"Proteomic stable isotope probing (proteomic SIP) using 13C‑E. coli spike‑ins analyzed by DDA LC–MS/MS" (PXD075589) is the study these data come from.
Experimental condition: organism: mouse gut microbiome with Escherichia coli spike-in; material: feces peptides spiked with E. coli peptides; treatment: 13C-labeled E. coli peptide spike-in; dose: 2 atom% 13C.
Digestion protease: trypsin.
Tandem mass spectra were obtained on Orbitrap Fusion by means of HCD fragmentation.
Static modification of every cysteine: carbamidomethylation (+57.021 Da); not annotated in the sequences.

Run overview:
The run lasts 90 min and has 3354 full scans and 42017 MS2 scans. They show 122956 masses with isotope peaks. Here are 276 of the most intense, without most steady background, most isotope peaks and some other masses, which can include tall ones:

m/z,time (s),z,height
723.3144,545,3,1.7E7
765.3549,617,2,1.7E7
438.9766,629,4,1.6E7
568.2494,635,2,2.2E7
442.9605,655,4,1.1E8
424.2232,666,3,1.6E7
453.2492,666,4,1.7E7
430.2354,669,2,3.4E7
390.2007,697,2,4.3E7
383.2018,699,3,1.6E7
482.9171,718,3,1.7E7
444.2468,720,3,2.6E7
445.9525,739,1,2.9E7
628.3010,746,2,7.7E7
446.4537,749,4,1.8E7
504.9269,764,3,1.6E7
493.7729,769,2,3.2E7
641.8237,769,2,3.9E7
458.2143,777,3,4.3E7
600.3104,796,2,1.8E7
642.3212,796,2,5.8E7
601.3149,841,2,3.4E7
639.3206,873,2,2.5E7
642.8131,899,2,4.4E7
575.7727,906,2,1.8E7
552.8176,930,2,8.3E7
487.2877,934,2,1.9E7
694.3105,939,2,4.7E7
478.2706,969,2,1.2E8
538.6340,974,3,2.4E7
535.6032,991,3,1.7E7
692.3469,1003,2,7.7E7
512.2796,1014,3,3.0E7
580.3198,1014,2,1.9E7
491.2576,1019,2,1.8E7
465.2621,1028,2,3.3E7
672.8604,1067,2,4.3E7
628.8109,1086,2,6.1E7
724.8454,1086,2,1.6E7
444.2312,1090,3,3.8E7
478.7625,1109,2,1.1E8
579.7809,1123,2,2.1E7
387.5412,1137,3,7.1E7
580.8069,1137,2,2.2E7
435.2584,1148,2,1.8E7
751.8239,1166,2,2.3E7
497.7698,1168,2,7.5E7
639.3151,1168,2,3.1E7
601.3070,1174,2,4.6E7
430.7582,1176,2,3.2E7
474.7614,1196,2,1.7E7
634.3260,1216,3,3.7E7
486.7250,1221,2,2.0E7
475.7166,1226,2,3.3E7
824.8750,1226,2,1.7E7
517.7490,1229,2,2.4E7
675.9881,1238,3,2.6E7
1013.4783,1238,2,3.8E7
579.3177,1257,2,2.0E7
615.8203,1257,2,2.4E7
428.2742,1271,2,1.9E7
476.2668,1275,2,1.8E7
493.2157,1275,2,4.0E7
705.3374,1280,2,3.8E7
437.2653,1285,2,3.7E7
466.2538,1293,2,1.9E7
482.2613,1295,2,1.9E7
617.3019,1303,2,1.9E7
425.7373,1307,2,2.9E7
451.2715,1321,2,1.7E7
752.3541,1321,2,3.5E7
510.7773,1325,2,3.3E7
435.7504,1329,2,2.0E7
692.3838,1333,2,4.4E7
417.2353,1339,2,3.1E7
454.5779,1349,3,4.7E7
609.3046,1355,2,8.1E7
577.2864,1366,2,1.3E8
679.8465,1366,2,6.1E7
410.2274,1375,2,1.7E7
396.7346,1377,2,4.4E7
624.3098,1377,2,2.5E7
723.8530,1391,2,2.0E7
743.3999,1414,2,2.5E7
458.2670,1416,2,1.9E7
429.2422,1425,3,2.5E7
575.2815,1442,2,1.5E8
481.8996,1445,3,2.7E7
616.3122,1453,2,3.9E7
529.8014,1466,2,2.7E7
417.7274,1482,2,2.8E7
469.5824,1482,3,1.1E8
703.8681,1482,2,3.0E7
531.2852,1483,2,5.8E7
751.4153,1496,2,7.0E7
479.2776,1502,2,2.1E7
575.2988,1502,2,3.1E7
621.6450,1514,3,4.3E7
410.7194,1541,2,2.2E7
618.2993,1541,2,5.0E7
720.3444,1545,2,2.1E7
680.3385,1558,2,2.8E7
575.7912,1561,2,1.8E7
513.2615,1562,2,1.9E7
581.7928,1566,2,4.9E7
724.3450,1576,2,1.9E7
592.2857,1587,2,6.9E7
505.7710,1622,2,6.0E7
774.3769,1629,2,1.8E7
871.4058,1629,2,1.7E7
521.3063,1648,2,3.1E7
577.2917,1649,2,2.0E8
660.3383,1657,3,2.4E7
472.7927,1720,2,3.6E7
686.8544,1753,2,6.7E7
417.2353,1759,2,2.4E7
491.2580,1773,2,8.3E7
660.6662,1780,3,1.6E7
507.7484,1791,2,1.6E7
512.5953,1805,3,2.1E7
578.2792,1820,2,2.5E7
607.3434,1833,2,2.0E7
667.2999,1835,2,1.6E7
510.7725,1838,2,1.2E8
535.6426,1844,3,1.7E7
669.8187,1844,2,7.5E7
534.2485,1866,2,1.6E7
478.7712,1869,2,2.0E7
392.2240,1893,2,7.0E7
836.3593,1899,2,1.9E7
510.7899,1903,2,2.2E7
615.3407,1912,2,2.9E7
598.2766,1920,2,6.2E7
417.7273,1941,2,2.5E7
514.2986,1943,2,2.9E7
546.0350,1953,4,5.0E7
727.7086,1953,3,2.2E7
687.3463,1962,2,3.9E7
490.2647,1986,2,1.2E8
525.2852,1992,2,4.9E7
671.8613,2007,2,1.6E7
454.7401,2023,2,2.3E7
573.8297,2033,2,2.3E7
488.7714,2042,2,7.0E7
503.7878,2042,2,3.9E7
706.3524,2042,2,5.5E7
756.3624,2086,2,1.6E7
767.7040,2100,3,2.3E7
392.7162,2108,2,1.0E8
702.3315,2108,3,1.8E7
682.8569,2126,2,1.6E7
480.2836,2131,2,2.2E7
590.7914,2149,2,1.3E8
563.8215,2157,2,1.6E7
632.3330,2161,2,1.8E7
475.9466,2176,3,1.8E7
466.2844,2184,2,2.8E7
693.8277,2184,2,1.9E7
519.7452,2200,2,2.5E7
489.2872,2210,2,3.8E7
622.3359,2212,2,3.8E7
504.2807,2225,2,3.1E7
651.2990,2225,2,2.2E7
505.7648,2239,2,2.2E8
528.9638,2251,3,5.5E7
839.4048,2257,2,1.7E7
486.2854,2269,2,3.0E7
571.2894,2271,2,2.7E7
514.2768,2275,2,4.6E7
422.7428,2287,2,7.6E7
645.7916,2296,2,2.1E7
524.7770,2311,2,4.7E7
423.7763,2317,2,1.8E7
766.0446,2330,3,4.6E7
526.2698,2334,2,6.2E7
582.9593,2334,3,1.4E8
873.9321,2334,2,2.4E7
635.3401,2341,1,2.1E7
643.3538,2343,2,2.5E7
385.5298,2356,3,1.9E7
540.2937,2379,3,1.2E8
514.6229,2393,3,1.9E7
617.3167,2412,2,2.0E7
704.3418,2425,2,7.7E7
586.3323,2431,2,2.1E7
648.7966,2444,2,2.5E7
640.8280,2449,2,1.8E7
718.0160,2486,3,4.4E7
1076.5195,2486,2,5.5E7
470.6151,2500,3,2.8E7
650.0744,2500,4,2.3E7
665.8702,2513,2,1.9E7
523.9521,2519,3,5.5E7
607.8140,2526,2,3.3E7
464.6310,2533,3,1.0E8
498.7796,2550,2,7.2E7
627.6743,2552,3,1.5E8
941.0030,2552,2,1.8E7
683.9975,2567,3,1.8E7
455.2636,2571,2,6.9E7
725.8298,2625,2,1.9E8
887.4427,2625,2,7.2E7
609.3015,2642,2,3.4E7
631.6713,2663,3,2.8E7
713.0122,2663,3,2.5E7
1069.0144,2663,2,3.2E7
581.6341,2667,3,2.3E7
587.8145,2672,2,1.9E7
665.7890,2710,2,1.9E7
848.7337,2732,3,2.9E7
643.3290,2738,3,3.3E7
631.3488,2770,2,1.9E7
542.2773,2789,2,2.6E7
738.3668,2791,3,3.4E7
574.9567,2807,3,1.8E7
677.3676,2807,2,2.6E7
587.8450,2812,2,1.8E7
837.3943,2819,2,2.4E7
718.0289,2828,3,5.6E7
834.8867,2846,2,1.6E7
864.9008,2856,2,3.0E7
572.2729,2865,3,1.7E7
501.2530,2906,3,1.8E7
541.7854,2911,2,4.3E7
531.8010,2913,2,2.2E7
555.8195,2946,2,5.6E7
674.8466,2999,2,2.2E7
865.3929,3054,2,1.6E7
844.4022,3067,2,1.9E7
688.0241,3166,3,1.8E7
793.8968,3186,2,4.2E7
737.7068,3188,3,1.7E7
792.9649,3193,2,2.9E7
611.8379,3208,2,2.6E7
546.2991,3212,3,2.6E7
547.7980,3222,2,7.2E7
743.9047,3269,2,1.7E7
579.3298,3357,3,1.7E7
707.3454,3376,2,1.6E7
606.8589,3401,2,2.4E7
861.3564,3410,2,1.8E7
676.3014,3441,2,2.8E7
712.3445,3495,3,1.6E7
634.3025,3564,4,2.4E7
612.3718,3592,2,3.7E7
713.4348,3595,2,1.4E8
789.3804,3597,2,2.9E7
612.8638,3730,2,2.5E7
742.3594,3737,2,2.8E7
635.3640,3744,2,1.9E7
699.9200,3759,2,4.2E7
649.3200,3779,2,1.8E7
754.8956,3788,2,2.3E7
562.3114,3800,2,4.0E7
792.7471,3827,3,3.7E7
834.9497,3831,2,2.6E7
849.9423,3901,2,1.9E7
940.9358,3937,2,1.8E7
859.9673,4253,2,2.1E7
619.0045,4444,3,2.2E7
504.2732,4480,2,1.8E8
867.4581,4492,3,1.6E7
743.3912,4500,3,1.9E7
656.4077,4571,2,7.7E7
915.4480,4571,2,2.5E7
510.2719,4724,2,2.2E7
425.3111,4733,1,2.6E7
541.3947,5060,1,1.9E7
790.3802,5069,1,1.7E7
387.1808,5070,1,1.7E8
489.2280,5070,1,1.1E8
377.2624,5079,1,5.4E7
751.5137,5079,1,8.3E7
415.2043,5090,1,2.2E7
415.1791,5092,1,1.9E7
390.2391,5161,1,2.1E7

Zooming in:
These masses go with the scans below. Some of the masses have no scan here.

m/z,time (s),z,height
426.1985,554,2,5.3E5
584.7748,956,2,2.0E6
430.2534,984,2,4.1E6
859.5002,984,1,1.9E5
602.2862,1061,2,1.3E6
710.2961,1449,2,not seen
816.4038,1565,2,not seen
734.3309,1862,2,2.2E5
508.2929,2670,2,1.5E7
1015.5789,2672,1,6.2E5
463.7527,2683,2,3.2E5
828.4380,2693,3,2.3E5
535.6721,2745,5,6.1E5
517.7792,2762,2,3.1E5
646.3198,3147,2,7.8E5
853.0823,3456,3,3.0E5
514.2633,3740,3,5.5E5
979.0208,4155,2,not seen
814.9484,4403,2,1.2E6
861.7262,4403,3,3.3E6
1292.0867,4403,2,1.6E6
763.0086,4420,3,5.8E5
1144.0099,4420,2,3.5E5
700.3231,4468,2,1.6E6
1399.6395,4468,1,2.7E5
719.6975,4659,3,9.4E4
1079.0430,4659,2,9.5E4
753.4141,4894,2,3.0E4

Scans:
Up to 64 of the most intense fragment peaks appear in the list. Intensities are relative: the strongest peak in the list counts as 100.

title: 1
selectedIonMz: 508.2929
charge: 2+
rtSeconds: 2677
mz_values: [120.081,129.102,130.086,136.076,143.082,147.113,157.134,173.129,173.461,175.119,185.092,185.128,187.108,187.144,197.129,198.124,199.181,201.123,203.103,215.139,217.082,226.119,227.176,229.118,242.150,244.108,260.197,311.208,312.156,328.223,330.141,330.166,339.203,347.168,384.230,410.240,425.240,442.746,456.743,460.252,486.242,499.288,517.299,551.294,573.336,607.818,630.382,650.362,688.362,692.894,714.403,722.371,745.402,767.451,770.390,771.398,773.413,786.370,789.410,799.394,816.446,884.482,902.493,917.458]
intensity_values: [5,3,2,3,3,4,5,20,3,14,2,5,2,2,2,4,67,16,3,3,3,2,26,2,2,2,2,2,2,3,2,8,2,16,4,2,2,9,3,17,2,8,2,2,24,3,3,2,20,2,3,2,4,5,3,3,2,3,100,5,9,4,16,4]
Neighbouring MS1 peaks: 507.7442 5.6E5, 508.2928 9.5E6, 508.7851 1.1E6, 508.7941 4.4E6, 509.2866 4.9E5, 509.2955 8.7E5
Ion assignments: [(175.12, "y1"), (347.17, "y3"), (460.25, "y4"), (573.34, "y5"), (688.36, "y6"), (789.41, "y7"), (902.49, "y8"), (227.18, "b2"), (328.22, "b3"), (330.14, "y3-NH3"), (771.40, "y7-H2O"), (884.48, "y8-H2O"), (442.75, "y8-H2O++"), (425.24, "b4-H2O"), (199.18, "a2"), (499.29, "precursor-H2O++"), (187.14, "internal LT-CO"), (197.13, "internal LT-H2O"), (201.12, "internal DL-CO"), (215.14, "internal LT"), (217.08, "internal TD"), (229.12, "internal DL"), (312.16, "internal LTD-H2O"), (330.17, "internal LTD")]
Proposed peptide: ILTDLIGDR
Match probability: 0.99

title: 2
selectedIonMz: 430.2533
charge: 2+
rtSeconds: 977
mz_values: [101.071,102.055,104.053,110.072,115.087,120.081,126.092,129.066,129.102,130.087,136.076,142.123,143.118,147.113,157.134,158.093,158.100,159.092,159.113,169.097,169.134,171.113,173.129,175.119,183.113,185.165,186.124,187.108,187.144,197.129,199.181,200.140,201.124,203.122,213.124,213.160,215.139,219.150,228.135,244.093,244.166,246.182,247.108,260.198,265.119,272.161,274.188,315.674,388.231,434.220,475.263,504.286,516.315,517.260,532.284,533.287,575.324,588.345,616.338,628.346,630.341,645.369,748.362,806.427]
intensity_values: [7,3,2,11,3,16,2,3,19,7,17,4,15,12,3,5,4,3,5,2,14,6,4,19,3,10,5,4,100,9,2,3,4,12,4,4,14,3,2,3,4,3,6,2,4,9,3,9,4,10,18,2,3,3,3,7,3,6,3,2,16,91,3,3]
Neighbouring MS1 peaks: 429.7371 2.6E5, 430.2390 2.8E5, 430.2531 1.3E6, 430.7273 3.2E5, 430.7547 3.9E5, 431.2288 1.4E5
Ion assignments: [(175.12, "y1"), (388.23, "y4"), (475.26, "y5"), (588.35, "y6"), (645.37, "y7"), (215.14, "b2"), (272.16, "b3"), (158.09, "y1-NH3"), (628.35, "y7-NH3"), (197.13, "b2-H2O"), (187.14, "a2"), (244.17, "a3"), (143.12, "internal IG-CO"), (171.11, "internal IG"), (173.13, "internal LS-CO"), (183.11, "internal LS-H2O"), (201.12, "internal LS")]
Proposed peptide: TIGLSAAAR
Match probability: 0.99

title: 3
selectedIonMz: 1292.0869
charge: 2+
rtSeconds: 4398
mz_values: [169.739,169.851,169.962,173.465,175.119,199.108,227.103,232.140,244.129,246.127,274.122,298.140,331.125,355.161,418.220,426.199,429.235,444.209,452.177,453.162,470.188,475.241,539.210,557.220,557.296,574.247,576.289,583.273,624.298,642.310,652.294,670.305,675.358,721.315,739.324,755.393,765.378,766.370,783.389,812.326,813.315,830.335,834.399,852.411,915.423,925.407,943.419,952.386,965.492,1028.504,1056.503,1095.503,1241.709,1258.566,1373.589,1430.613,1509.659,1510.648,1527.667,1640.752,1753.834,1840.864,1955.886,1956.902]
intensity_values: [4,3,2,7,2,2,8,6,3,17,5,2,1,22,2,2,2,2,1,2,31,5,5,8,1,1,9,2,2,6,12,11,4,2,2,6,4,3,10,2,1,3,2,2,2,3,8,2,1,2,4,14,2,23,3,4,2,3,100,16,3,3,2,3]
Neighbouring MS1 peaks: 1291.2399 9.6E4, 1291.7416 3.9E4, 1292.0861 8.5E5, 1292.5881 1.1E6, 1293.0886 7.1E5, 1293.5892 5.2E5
Ion assignments: [(175.12, "y1"), (232.14, "y2"), (418.22, "y3"), (475.24, "y4"), (576.29, "y5"), (675.36, "y6"), (1095.50, "y9"), (1258.57, "y10"), (1373.59, "y11"), (1430.61, "y12"), (1527.67, "y13"), (1640.75, "y14"), (1753.83, "y15"), (1840.86, "y16"), (1955.89, "y17"), (274.12, "b2"), (830.34, "b7"), (943.42, "b8"), (1056.50, "b9"), (1509.66, "y13-H2O"), (1510.65, "y13-NH3"), (812.33, "b7-H2O"), (813.32, "b7-NH3"), (925.41, "b8-H2O"), (246.13, "a2"), (915.42, "a8"), (1028.50, "a9"), (199.11, "internal PE-CO"), (227.10, "internal PE"), (331.13, "internal QDS"), (355.16, "internal PEQ"), (429.24, "internal DSLL"), (444.21, "internal QDSL"), (470.19, "internal PEQD"), (557.22, "internal PEQDS"), (670.31, "internal PEQDSL"), (1956.90, "y17 iso1")]
Proposed peptide: CIPEQDSLLPGDYPCYVTGWGR
Match probability: 0.99

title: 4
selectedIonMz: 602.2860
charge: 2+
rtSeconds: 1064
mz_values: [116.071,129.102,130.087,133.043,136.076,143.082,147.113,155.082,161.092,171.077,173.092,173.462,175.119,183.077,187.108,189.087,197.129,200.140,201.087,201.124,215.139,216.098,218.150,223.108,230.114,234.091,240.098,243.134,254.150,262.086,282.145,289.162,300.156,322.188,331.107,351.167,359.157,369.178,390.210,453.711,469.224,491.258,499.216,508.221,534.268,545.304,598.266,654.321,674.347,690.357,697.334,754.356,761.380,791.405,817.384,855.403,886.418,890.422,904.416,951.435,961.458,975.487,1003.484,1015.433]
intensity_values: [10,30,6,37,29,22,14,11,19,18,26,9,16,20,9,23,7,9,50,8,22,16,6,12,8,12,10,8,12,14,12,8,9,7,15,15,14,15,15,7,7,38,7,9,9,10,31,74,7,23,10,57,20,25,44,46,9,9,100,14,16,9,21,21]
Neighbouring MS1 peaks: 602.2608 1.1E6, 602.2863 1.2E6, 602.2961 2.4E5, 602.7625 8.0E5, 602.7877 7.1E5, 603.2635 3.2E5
Ion assignments: [(175.12, "y1"), (289.16, "y3"), (390.21, "y4"), (491.26, "y5"), (654.32, "y6"), (817.38, "y7"), (904.42, "y8"), (1003.48, "y9"), (201.09, "b2"), (300.16, "b3"), (183.08, "b2-H2O"), (282.15, "b3-H2O"), (369.18, "b4-H2O"), (173.09, "a2"), (216.10, "internal TGG"), (136.08, "immonium Y")]
Proposed peptide: EAVSYYTTGGR
Match probability: 0.99
Probably mixed in: STCTGVEM[+15.9949]FR (2+, m/z 602.26): b2 189.09, y2 322.19, y3 469.22, y4 598.27, y5 697.33, y6 754.36, y7 855.40, y8 1015.43

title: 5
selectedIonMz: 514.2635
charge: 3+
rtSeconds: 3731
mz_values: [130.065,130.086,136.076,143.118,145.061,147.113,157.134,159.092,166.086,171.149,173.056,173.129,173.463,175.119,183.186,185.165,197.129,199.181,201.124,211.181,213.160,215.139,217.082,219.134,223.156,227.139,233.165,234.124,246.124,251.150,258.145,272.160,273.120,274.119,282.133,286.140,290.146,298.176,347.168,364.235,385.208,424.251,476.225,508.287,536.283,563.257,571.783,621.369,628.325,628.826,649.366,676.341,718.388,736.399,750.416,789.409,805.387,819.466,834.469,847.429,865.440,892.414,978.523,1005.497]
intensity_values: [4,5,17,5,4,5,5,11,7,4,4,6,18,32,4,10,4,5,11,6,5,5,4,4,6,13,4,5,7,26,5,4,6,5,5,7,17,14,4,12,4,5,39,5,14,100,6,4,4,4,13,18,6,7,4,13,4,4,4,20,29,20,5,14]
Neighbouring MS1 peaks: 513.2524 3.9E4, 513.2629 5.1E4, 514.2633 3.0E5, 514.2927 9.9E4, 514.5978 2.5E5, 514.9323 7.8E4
Ion assignments: [(175.12, "y1"), (290.15, "y2"), (476.23, "y3"), (563.26, "y4"), (282.13, "y4++"), (676.34, "y5"), (805.39, "y6"), (892.41, "y7"), (1005.50, "y8"), (571.78, "y9++"), (628.33, "y10++"), (173.06, "b2"), (286.14, "b3"), (536.28, "b5"), (649.37, "b6"), (736.40, "b7"), (865.44, "b8"), (978.52, "b9"), (273.12, "y2-NH3"), (718.39, "b7-H2O"), (847.43, "b8-H2O"), (145.06, "a2"), (258.15, "a3"), (508.29, "a5"), (621.37, "a6"), (173.13, "internal IS-CO"), (201.12, "internal IS"), (217.08, "internal SE"), (223.16, "internal LH-CO"), (246.12, "internal SW-CO"), (251.15, "internal LH"), (274.12, "internal SW"), (364.24, "internal LLH"), (159.09, "immonium W"), (628.83, "y10++ iso1")]
Proposed peptide: DGLLHISEISWDR
Match probability: 0.99

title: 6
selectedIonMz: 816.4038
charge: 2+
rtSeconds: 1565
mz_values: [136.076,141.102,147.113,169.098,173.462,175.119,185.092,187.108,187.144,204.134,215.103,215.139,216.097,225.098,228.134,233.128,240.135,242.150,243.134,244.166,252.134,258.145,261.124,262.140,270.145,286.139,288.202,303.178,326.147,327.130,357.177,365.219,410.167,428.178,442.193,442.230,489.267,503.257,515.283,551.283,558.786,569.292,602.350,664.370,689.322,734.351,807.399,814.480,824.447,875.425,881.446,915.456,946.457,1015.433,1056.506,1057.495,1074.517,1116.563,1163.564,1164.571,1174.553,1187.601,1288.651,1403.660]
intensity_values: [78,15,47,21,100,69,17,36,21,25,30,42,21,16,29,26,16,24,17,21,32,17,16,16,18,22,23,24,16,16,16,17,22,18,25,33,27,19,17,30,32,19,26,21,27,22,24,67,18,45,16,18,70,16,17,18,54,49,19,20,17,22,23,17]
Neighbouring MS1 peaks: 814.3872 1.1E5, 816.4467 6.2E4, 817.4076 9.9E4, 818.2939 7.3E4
Ion assignments: [(175.12, "y1"), (303.18, "y2"), (503.26, "y4"), (689.32, "y6"), (875.43, "y8"), (946.46, "y9"), (1074.52, "y10"), (1187.60, "y11"), (1288.65, "y12"), (216.10, "b2"), (1056.51, "y10-H2O"), (1057.50, "y10-NH3"), (326.15, "b3-H2O"), (327.13, "b3-NH3"), (428.18, "b4-NH3"), (807.40, "precursor-H2O++"), (240.14, "internal ASV-H2O"), (258.15, "internal ASV"), (286.14, "internal VAD"), (357.18, "internal VADA")]
Proposed peptide: QSQTLQASVADAEQR
Match probability: 0.99

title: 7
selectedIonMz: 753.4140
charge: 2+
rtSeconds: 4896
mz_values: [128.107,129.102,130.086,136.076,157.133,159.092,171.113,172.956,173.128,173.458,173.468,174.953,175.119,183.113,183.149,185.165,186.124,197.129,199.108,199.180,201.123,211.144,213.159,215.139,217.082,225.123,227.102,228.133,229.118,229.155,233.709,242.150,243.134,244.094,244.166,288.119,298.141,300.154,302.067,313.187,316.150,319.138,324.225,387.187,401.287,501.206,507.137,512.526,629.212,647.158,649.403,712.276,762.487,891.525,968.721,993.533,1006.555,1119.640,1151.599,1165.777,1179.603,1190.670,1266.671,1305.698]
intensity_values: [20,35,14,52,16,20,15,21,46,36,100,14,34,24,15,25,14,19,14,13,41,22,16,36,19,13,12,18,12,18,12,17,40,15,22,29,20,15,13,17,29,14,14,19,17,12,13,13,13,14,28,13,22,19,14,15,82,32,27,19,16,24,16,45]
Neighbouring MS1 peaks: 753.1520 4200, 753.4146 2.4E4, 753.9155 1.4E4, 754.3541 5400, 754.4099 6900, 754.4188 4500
Ion assignments: [(175.12, "y1"), (401.29, "y3"), (649.40, "y5"), (762.49, "y6"), (891.53, "y7"), (1006.56, "y8"), (1119.64, "y9"), (1190.67, "y10"), (1305.70, "y11"), (201.12, "b2"), (316.15, "b3"), (387.19, "b4"), (183.11, "b2-H2O"), (298.14, "b3-H2O"), (173.13, "a2"), (288.12, "internal TDA"), (300.15, "internal DAL")]
Proposed peptide: VTDALDEIFTLLR
Match probability: 0.99

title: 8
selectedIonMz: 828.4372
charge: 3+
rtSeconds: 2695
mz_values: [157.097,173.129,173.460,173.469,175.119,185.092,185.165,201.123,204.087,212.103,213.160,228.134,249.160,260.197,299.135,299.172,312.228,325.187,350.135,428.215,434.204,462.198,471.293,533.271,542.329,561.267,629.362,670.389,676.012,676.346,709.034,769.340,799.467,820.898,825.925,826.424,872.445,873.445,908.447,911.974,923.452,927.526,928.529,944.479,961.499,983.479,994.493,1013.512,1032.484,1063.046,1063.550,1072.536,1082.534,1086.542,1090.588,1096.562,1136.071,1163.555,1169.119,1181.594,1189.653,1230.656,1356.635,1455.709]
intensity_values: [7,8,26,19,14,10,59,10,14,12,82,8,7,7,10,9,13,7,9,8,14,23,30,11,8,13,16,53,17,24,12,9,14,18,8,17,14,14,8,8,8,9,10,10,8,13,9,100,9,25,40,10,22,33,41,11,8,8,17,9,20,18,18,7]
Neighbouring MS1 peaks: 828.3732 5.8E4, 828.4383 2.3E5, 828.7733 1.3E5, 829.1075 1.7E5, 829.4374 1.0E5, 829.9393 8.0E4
Ion assignments: no assignments
Proposed peptide: unknown

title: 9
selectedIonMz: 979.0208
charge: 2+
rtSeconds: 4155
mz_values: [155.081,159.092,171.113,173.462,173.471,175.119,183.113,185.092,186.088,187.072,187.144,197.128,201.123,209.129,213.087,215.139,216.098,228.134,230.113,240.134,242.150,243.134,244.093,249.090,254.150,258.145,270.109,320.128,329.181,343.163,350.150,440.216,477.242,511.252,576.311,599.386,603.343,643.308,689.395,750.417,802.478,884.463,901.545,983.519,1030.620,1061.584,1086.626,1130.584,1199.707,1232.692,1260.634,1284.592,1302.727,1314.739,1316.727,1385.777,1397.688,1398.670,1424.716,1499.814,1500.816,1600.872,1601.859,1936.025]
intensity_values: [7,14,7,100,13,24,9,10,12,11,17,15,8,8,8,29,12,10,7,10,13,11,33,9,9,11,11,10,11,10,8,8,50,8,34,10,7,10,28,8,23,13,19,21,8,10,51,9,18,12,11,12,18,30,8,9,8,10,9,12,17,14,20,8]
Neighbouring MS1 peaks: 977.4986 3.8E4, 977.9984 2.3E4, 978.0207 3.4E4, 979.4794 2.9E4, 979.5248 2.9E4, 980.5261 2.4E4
Ion assignments: [(175.12, "y1"), (477.24, "y5"), (576.31, "y6"), (689.40, "y7"), (802.48, "y8"), (901.55, "y9"), (1086.63, "y11"), (1199.71, "y12"), (1314.74, "y13"), (1385.78, "y14"), (1499.81, "y15"), (750.42, "y15++"), (1600.87, "y16"), (187.07, "b2"), (244.09, "b3"), (643.31, "b7"), (440.22, "b5-H2O"), (216.10, "a3"), (242.15, "internal AGI"), (329.18, "internal ITN"), (1500.82, "y15 iso1")]
Proposed peptide: DAGITNADLGQVLLVGGSTR
Match probability: 0.99

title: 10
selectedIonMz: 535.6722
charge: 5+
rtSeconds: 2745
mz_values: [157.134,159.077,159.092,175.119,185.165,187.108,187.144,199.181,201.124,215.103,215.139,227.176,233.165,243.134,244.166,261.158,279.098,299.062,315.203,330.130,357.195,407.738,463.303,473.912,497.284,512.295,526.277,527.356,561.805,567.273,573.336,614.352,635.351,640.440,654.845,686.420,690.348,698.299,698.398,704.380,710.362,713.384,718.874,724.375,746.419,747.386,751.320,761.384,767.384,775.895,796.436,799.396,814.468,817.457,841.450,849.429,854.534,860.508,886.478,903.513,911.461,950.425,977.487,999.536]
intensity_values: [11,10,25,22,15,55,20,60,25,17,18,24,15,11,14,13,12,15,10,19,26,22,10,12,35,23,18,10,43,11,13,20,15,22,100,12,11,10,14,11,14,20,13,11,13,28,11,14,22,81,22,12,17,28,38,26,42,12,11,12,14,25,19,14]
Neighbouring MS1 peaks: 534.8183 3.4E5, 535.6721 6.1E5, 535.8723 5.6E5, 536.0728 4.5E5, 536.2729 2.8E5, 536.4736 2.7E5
Ion assignments: [(175.12, "y1"), (512.30, "y4"), (724.38, "y6"), (497.28, "y8++"), (561.81, "y9++"), (654.85, "y10++"), (718.87, "y11++"), (747.39, "y12++"), (775.90, "y13++"), (849.43, "y14++"), (227.18, "b2"), (463.30, "b4"), (746.42, "b7"), (817.46, "b8"), (977.49, "b9"), (710.36, "y11-NH3++"), (767.38, "y13-NH3++"), (199.18, "a2"), (215.14, "internal EI-CO"), (243.13, "internal EI"), (159.09, "immonium W")]
Proposed peptide: IIVHPADACFGGQWEIRPDTHVR
Match probability: 0.99

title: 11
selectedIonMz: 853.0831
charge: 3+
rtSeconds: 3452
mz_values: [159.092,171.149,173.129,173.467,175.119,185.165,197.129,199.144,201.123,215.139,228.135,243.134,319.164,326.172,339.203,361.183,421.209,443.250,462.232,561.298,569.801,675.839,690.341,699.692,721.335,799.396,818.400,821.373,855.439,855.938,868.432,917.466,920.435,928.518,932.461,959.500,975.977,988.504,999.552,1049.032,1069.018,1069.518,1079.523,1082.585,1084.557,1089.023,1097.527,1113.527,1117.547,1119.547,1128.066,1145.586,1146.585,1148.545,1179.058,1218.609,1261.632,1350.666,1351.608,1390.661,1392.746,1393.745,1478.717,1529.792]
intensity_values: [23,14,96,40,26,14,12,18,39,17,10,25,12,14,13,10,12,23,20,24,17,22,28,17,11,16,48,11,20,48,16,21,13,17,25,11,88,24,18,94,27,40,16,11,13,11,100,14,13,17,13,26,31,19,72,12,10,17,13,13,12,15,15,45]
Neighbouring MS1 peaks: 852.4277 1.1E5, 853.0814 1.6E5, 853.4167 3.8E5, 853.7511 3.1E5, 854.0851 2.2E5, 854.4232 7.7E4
Ion assignments: [(175.12, "y1"), (361.18, "y3"), (462.23, "y4"), (561.30, "y5"), (690.34, "y6"), (818.40, "y7"), (917.47, "y8"), (988.50, "y9"), (1117.55, "y10"), (1478.72, "y13"), (868.43, "y15++"), (932.46, "y16++"), (975.98, "y17++"), (1069.02, "y18++"), (1097.53, "y19++"), (1179.06, "y20++"), (201.12, "b2"), (421.21, "b4"), (1079.52, "b9"), (1089.02, "y19-NH3++"), (173.13, "a2"), (228.14, "internal VQ"), (159.09, "immonium W"), (1069.52, "y18++ iso1")]
Proposed peptide: SLYGWSQTRPTYEAVQEVTGER
Match probability: 0.99

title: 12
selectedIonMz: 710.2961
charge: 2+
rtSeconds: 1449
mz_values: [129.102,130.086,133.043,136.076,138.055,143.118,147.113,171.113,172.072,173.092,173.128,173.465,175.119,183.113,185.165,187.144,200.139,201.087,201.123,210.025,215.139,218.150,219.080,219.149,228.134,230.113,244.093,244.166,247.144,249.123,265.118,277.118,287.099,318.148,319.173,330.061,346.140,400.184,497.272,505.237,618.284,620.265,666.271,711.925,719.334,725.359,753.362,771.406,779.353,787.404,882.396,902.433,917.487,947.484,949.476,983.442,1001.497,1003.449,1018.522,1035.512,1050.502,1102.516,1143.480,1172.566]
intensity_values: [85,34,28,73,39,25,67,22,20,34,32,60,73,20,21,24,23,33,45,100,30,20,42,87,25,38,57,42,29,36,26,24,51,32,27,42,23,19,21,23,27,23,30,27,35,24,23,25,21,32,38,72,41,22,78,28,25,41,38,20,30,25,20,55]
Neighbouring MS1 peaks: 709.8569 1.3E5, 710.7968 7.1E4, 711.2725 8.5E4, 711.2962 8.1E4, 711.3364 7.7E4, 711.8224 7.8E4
Ion assignments: [(175.12, "y1"), (319.17, "y3"), (505.24, "y5"), (620.27, "y6"), (719.33, "y7"), (882.40, "y8"), (983.44, "y9"), (1143.48, "y10"), (277.12, "b2"), (249.12, "a2"), (133.04, "immonium C(cam)"), (136.08, "immonium Y")]
Proposed peptide: FECTYVDADGSR
Match probability: 0.99

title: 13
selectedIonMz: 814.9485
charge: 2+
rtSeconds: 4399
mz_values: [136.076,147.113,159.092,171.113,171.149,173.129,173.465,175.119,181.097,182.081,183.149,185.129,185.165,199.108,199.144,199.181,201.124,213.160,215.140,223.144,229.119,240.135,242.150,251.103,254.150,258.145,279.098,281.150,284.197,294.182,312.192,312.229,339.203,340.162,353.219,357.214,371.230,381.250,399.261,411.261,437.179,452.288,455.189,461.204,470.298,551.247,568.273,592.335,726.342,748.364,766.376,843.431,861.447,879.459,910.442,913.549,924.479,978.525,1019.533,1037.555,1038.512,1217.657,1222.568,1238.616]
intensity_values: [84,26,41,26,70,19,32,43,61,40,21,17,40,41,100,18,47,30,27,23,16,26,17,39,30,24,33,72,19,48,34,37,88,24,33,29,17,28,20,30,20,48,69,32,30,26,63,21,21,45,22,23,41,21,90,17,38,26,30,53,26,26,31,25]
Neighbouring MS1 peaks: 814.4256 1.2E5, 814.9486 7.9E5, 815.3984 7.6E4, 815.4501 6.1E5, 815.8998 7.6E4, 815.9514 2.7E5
Ion assignments: [(182.08, "y1"), (281.15, "y2"), (592.34, "y5"), (199.14, "b2"), (312.23, "b3"), (399.26, "b4"), (470.30, "b5"), (924.48, "b10"), (1037.56, "b11"), (381.25, "b4-H2O"), (452.29, "b5-H2O"), (1217.66, "b13-H2O"), (171.15, "a2"), (240.14, "internal APA"), (294.18, "internal LPT-H2O"), (312.19, "internal LPT"), (340.16, "internal PAGN"), (371.23, "internal VISA"), (411.26, "internal PTIV"), (455.19, "internal PAGND"), (568.27, "internal PAGNDL"), (136.08, "immonium Y")]
Proposed peptide: VVISAPAGNDLPTIVY
Match probability: 0.99

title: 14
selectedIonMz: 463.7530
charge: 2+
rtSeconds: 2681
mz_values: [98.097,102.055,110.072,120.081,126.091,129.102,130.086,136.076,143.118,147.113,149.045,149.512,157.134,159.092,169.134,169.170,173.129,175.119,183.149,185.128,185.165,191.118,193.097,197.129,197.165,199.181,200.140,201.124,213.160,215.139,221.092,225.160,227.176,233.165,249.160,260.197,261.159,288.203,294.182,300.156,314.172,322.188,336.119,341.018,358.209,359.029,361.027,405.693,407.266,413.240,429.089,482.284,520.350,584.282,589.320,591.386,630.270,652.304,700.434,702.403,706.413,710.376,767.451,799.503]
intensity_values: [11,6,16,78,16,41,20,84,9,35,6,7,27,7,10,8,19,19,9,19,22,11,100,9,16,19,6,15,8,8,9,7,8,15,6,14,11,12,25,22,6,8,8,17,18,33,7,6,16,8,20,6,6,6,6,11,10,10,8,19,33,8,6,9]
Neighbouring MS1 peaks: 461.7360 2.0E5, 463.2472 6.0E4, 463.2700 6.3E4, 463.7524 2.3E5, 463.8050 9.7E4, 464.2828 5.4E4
Ion assignments: [(147.11, "y1"), (294.18, "y2"), (407.27, "y3"), (520.35, "y4"), (591.39, "y5"), (706.41, "y6"), (221.09, "b2"), (336.12, "b3"), (129.10, "y1-H2O"), (130.09, "y1-NH3"), (193.10, "a2"), (300.16, "internal DAI"), (413.24, "internal DAIL"), (120.08, "immonium F"), (136.08, "immonium Y")]
Proposed peptide: GYDAILFK
Match probability: 0.99

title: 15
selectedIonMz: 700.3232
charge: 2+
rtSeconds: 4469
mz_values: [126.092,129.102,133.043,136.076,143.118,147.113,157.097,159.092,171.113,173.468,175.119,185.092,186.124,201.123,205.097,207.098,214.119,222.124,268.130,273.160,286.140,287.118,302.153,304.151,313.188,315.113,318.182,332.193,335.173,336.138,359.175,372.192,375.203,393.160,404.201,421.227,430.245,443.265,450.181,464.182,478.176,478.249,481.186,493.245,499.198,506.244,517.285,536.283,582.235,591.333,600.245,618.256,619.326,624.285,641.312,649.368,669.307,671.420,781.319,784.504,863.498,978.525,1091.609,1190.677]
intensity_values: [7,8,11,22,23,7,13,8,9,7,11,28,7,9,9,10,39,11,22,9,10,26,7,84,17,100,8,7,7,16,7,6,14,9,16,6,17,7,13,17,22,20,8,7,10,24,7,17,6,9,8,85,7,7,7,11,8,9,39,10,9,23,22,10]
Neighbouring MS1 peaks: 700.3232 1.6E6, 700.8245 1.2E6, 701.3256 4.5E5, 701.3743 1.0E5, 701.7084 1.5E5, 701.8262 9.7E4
Ion assignments: [(207.10, "y2"), (304.15, "y3"), (464.18, "y4"), (618.26, "y6"), (781.32, "y7"), (171.11, "b2"), (318.18, "b3"), (375.20, "b4"), (506.24, "b5"), (619.33, "b6"), (286.14, "y3-H2O"), (600.25, "y6-H2O"), (143.12, "a2"), (478.25, "a5"), (591.33, "a6"), (302.15, "internal GMI"), (315.11, "internal PGC"), (336.14, "internal FGM"), (478.18, "internal YPGC"), (499.20, "internal PGCPS"), (133.04, "immonium C(cam)"), (136.08, "immonium Y")]
Proposed peptide: GIFGMIYPGCPST
Match probability: 0.99

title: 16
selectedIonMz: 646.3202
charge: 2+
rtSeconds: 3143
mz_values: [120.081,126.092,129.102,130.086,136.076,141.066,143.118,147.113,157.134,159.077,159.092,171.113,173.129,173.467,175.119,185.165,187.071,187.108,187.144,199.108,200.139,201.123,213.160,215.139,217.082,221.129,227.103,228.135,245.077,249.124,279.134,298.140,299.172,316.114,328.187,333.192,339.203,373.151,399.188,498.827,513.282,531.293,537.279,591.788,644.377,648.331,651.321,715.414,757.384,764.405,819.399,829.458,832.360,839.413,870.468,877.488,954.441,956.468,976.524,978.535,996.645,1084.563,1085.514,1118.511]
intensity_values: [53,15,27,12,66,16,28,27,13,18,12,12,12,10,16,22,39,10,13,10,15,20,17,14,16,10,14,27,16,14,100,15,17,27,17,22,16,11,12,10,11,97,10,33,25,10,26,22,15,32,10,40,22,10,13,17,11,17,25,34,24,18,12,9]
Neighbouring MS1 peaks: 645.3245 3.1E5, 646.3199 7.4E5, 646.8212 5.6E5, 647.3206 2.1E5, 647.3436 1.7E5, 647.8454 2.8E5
Ion assignments: [(147.11, "y1"), (333.19, "y2"), (531.29, "y4"), (644.38, "y5"), (715.41, "y6"), (829.46, "y7"), (976.52, "y8"), (187.07, "b2"), (316.11, "b3"), (129.10, "y1-H2O"), (130.09, "y1-NH3"), (513.28, "y4-H2O"), (159.08, "a2"), (299.17, "internal NAL"), (120.08, "immonium F"), (159.09, "immonium W")]
Proposed peptide: ADEFNALPTWK
Match probability: 0.99

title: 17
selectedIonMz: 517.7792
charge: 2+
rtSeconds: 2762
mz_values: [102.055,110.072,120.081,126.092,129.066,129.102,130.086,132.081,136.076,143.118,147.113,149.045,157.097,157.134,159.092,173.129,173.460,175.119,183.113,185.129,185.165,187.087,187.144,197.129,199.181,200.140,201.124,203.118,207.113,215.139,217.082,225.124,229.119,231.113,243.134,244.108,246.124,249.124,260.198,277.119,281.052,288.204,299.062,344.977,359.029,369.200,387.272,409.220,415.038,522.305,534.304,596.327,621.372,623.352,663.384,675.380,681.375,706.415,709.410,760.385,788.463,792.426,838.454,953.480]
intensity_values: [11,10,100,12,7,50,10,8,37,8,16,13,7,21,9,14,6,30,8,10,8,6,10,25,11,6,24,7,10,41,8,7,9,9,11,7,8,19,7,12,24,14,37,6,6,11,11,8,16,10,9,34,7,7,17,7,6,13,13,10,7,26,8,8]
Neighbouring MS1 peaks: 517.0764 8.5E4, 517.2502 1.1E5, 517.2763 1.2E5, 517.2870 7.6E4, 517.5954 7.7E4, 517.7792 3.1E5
Ion assignments: no assignments
Proposed peptide: not identified

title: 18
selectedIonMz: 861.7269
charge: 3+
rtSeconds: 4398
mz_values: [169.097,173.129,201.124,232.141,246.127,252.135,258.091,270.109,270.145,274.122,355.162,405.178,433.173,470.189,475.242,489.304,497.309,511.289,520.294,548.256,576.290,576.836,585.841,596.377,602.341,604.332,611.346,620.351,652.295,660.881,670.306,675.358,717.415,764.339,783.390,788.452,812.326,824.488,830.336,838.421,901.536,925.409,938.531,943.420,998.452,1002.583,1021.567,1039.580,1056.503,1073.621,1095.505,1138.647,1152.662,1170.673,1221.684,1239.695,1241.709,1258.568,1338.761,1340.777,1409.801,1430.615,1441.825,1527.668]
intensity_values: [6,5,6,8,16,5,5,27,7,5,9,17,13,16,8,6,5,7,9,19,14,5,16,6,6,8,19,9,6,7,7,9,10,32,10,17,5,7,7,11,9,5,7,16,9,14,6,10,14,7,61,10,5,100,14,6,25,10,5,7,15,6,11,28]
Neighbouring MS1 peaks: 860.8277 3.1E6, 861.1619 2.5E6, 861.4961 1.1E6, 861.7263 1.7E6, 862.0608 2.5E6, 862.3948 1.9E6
The same neutral mass as scan 3, in a different charge state and at about the same time. Shared peaks include that scan's y2, y4, y5, y6, y9, y10, y12 and y13.
Ion assignments: [(232.14, "y2"), (475.24, "y4"), (576.29, "y5"), (675.36, "y6"), (838.42, "y7"), (998.45, "y8"), (1095.51, "y9"), (548.26, "y9++"), (1258.57, "y10"), (1430.62, "y12"), (1527.67, "y13"), (764.34, "y13++"), (274.12, "b2"), (830.34, "b7"), (943.42, "b8"), (1056.50, "b9"), (812.33, "b7-H2O"), (925.41, "b8-H2O"), (246.13, "a2"), (270.11, "internal PGD"), (355.16, "internal PEQ"), (433.17, "internal PGDY"), (470.19, "internal PEQD"), (670.31, "internal PEQDSL")]
Proposed peptide: CIPEQDSLLPGDYPCYVTGWGR
Match probability: 0.99

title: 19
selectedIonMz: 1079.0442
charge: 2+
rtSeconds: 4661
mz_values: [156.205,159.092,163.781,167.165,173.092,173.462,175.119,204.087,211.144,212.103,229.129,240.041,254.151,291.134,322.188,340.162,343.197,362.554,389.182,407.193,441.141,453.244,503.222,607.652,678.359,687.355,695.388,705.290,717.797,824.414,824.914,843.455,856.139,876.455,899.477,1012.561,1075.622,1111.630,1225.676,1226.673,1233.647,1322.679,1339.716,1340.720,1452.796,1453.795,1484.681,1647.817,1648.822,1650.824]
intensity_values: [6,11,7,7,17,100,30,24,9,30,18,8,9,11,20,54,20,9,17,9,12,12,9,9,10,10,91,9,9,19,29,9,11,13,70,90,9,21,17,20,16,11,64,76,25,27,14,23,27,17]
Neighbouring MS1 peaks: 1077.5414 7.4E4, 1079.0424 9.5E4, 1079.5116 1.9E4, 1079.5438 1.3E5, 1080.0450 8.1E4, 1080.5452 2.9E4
Ion assignments: [(175.12, "y1"), (322.19, "y2"), (695.39, "y5"), (899.48, "y7"), (1012.56, "y8"), (1111.63, "y9"), (1225.68, "y10"), (1339.72, "y11"), (1452.80, "y12"), (705.29, "b6"), (678.36, "y5-NH3"), (1322.68, "y11-NH3"), (340.16, "internal PNQ"), (453.24, "internal PNQI"), (503.22, "internal YPNQ"), (1226.67, "y10 iso1"), (1340.72, "y11 iso1"), (1453.80, "y12 iso1")]
Proposed peptide: SDYPNQINNVLGFPYIFR
Match probability: 0.98

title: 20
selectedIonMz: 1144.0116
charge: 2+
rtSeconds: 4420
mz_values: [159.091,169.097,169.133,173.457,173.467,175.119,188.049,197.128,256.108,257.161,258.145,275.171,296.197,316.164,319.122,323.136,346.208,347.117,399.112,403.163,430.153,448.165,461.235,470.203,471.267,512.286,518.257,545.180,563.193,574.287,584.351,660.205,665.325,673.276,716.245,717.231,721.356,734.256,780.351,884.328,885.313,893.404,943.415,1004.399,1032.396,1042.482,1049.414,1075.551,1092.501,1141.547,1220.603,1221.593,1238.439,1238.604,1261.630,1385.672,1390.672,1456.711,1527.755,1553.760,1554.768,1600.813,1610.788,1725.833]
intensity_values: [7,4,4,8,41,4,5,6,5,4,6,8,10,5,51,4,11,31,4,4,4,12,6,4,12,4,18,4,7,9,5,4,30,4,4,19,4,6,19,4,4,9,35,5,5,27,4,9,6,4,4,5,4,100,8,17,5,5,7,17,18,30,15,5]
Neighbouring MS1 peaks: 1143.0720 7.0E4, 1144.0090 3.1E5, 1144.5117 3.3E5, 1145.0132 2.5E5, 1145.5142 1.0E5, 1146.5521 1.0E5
Ion assignments: [(275.17, "y2"), (346.21, "y3"), (461.24, "y4"), (518.26, "y5"), (665.33, "y6"), (780.35, "y7"), (943.42, "y8"), (1042.48, "y9"), (1141.55, "y10"), (1238.60, "y11"), (1385.67, "y12"), (1456.71, "y13"), (1553.76, "y14"), (1610.79, "y15"), (347.12, "b2"), (448.17, "b3"), (563.19, "b4"), (734.26, "b6"), (1049.41, "b9"), (257.16, "y2-H2O"), (258.15, "y2-NH3"), (1220.60, "y11-H2O"), (430.15, "b3-H2O"), (545.18, "b4-H2O"), (660.21, "b5-NH3"), (716.25, "b6-H2O"), (717.23, "b6-NH3"), (884.33, "b8-H2O"), (885.31, "b8-NH3"), (1032.40, "b9-NH3"), (319.12, "a2"), (169.10, "internal PA"), (169.13, "internal PV-CO"), (197.13, "internal PV"), (296.20, "internal PVV"), (316.16, "internal PAF"), (403.16, "internal WTD"), (512.29, "internal PAFPV"), (574.29, "internal PVVYD"), (721.36, "internal PVVYDF"), (159.09, "immonium W"), (1554.77, "y14 iso1")]
Proposed peptide: CWTDNGPAFPVVYDFGDAQK
Match probability: 0.99

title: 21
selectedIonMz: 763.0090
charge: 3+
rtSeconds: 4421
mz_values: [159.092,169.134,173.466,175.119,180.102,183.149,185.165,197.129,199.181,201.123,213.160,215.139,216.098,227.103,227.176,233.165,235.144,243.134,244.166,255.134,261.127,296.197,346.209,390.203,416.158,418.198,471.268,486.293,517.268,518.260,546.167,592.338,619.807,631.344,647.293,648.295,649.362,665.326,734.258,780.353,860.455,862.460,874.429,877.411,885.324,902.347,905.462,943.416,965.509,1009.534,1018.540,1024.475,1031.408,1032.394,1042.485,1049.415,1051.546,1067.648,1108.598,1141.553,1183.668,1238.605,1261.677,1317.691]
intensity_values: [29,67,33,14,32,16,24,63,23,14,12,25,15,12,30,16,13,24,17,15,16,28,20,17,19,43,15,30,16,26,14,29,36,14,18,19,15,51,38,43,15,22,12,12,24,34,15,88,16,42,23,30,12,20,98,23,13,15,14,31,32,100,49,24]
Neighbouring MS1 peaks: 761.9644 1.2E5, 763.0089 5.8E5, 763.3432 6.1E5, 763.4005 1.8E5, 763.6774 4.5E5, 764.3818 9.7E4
The same neutral mass as scan 20, in a different charge state and at about the same time. The peaks in common include scan 20's y3, y5, y6, y7, y8, y9, y10 and y11.
Ion assignments: [(346.21, "y3"), (518.26, "y5"), (665.33, "y6"), (780.35, "y7"), (943.42, "y8"), (1042.49, "y9"), (1141.55, "y10"), (1238.61, "y11"), (619.81, "y11++"), (734.26, "b6"), (902.35, "b8"), (1049.42, "b9"), (648.30, "y6-NH3"), (1024.48, "y9-H2O"), (885.32, "b8-NH3"), (1031.41, "b9-H2O"), (1032.39, "b9-NH3"), (169.13, "internal PV-CO"), (197.13, "internal PV"), (296.20, "internal PVV"), (159.09, "immonium W")]
Proposed peptide: CWTDNGPAFPVVYDFGDAQK
Match probability: 0.99

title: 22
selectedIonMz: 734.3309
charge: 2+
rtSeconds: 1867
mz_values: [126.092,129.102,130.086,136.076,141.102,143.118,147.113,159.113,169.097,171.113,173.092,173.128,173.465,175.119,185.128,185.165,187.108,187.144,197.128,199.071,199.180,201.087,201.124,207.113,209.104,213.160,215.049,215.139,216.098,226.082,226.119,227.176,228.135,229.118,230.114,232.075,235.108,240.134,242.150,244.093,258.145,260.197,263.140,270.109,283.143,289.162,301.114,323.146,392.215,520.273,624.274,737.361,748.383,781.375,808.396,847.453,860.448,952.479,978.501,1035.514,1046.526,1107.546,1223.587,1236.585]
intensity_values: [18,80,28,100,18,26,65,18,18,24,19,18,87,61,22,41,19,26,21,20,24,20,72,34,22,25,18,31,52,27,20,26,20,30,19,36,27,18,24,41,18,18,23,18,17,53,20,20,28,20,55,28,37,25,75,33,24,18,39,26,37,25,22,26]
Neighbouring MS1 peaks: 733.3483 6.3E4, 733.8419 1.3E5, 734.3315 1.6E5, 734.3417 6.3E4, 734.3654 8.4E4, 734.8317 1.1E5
Ion assignments: [(175.12, "y1"), (289.16, "y2"), (624.27, "y5"), (737.36, "y6"), (808.40, "y7"), (978.50, "y9"), (1107.55, "y10"), (1236.59, "y11"), (232.08, "b2"), (242.15, "internal GIA"), (136.08, "immonium Y")]
Proposed peptide: ACEEGIAIGYDNR
Match probability: 0.99

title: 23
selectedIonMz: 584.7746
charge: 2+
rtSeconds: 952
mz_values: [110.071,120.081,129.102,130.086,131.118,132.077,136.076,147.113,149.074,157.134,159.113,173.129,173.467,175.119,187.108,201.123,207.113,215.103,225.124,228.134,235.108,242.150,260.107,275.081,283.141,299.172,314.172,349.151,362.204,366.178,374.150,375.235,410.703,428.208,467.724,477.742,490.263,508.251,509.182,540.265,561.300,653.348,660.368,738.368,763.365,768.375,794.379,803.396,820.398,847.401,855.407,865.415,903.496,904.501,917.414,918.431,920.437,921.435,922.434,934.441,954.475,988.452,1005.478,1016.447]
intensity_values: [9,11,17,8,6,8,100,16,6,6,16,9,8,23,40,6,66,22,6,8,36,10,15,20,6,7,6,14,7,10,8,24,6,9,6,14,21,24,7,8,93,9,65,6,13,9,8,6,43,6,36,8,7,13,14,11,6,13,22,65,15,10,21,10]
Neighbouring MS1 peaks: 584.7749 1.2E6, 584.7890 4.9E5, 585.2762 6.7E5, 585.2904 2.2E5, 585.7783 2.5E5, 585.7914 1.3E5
Ion assignments: [(175.12, "y1"), (375.24, "y3"), (490.26, "y4"), (561.30, "y5"), (660.37, "y6"), (820.40, "y7"), (410.70, "y7++"), (934.44, "y8"), (467.72, "y8++"), (1005.48, "y9"), (235.11, "b2"), (349.15, "b3"), (509.18, "b4"), (917.41, "y8-NH3"), (988.45, "y9-NH3"), (207.11, "a2"), (173.13, "internal TV-CO"), (201.12, "internal TV"), (260.11, "internal CV"), (275.08, "internal NC"), (374.15, "internal NCV"), (136.08, "immonium Y")]
Proposed peptide: YANCVADTVR
Match probability: 0.99

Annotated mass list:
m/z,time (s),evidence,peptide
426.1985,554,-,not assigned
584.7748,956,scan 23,YANCVADTVR
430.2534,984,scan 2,TIGLSAAAR
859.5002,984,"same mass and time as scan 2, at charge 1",TIGLSAAAR
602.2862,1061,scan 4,EAVSYYTTGGR
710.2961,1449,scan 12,FECTYVDADGSR
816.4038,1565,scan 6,QSQTLQASVADAEQR
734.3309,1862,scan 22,ACEEGIAIGYDNR
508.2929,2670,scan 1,ILTDLIGDR
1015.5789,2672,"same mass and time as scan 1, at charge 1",ILTDLIGDR
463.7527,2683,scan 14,GYDAILFK
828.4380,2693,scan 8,not assigned
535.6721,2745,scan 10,IIVHPADACFGGQWEIRPDTHVR
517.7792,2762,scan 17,not assigned
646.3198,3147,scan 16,ADEFNALPTWK
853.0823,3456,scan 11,SLYGWSQTRPTYEAVQEVTGER
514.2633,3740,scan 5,DGLLHISEISWDR
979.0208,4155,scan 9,DAGITNADLGQVLLVGGSTR
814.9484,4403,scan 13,VVISAPAGNDLPTIVY
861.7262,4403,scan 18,CIPEQDSLLPGDYPCYVTGWGR
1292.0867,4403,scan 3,CIPEQDSLLPGDYPCYVTGWGR
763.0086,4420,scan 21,CWTDNGPAFPVVYDFGDAQK
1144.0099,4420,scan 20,CWTDNGPAFPVVYDFGDAQK
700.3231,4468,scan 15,GIFGMIYPGCPST
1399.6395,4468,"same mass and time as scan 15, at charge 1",GIFGMIYPGCPST
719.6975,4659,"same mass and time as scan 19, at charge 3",SDYPNQINNVLGFPYIFR
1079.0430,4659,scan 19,SDYPNQINNVLGFPYIFR
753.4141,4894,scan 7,VTDALDEIFTLLR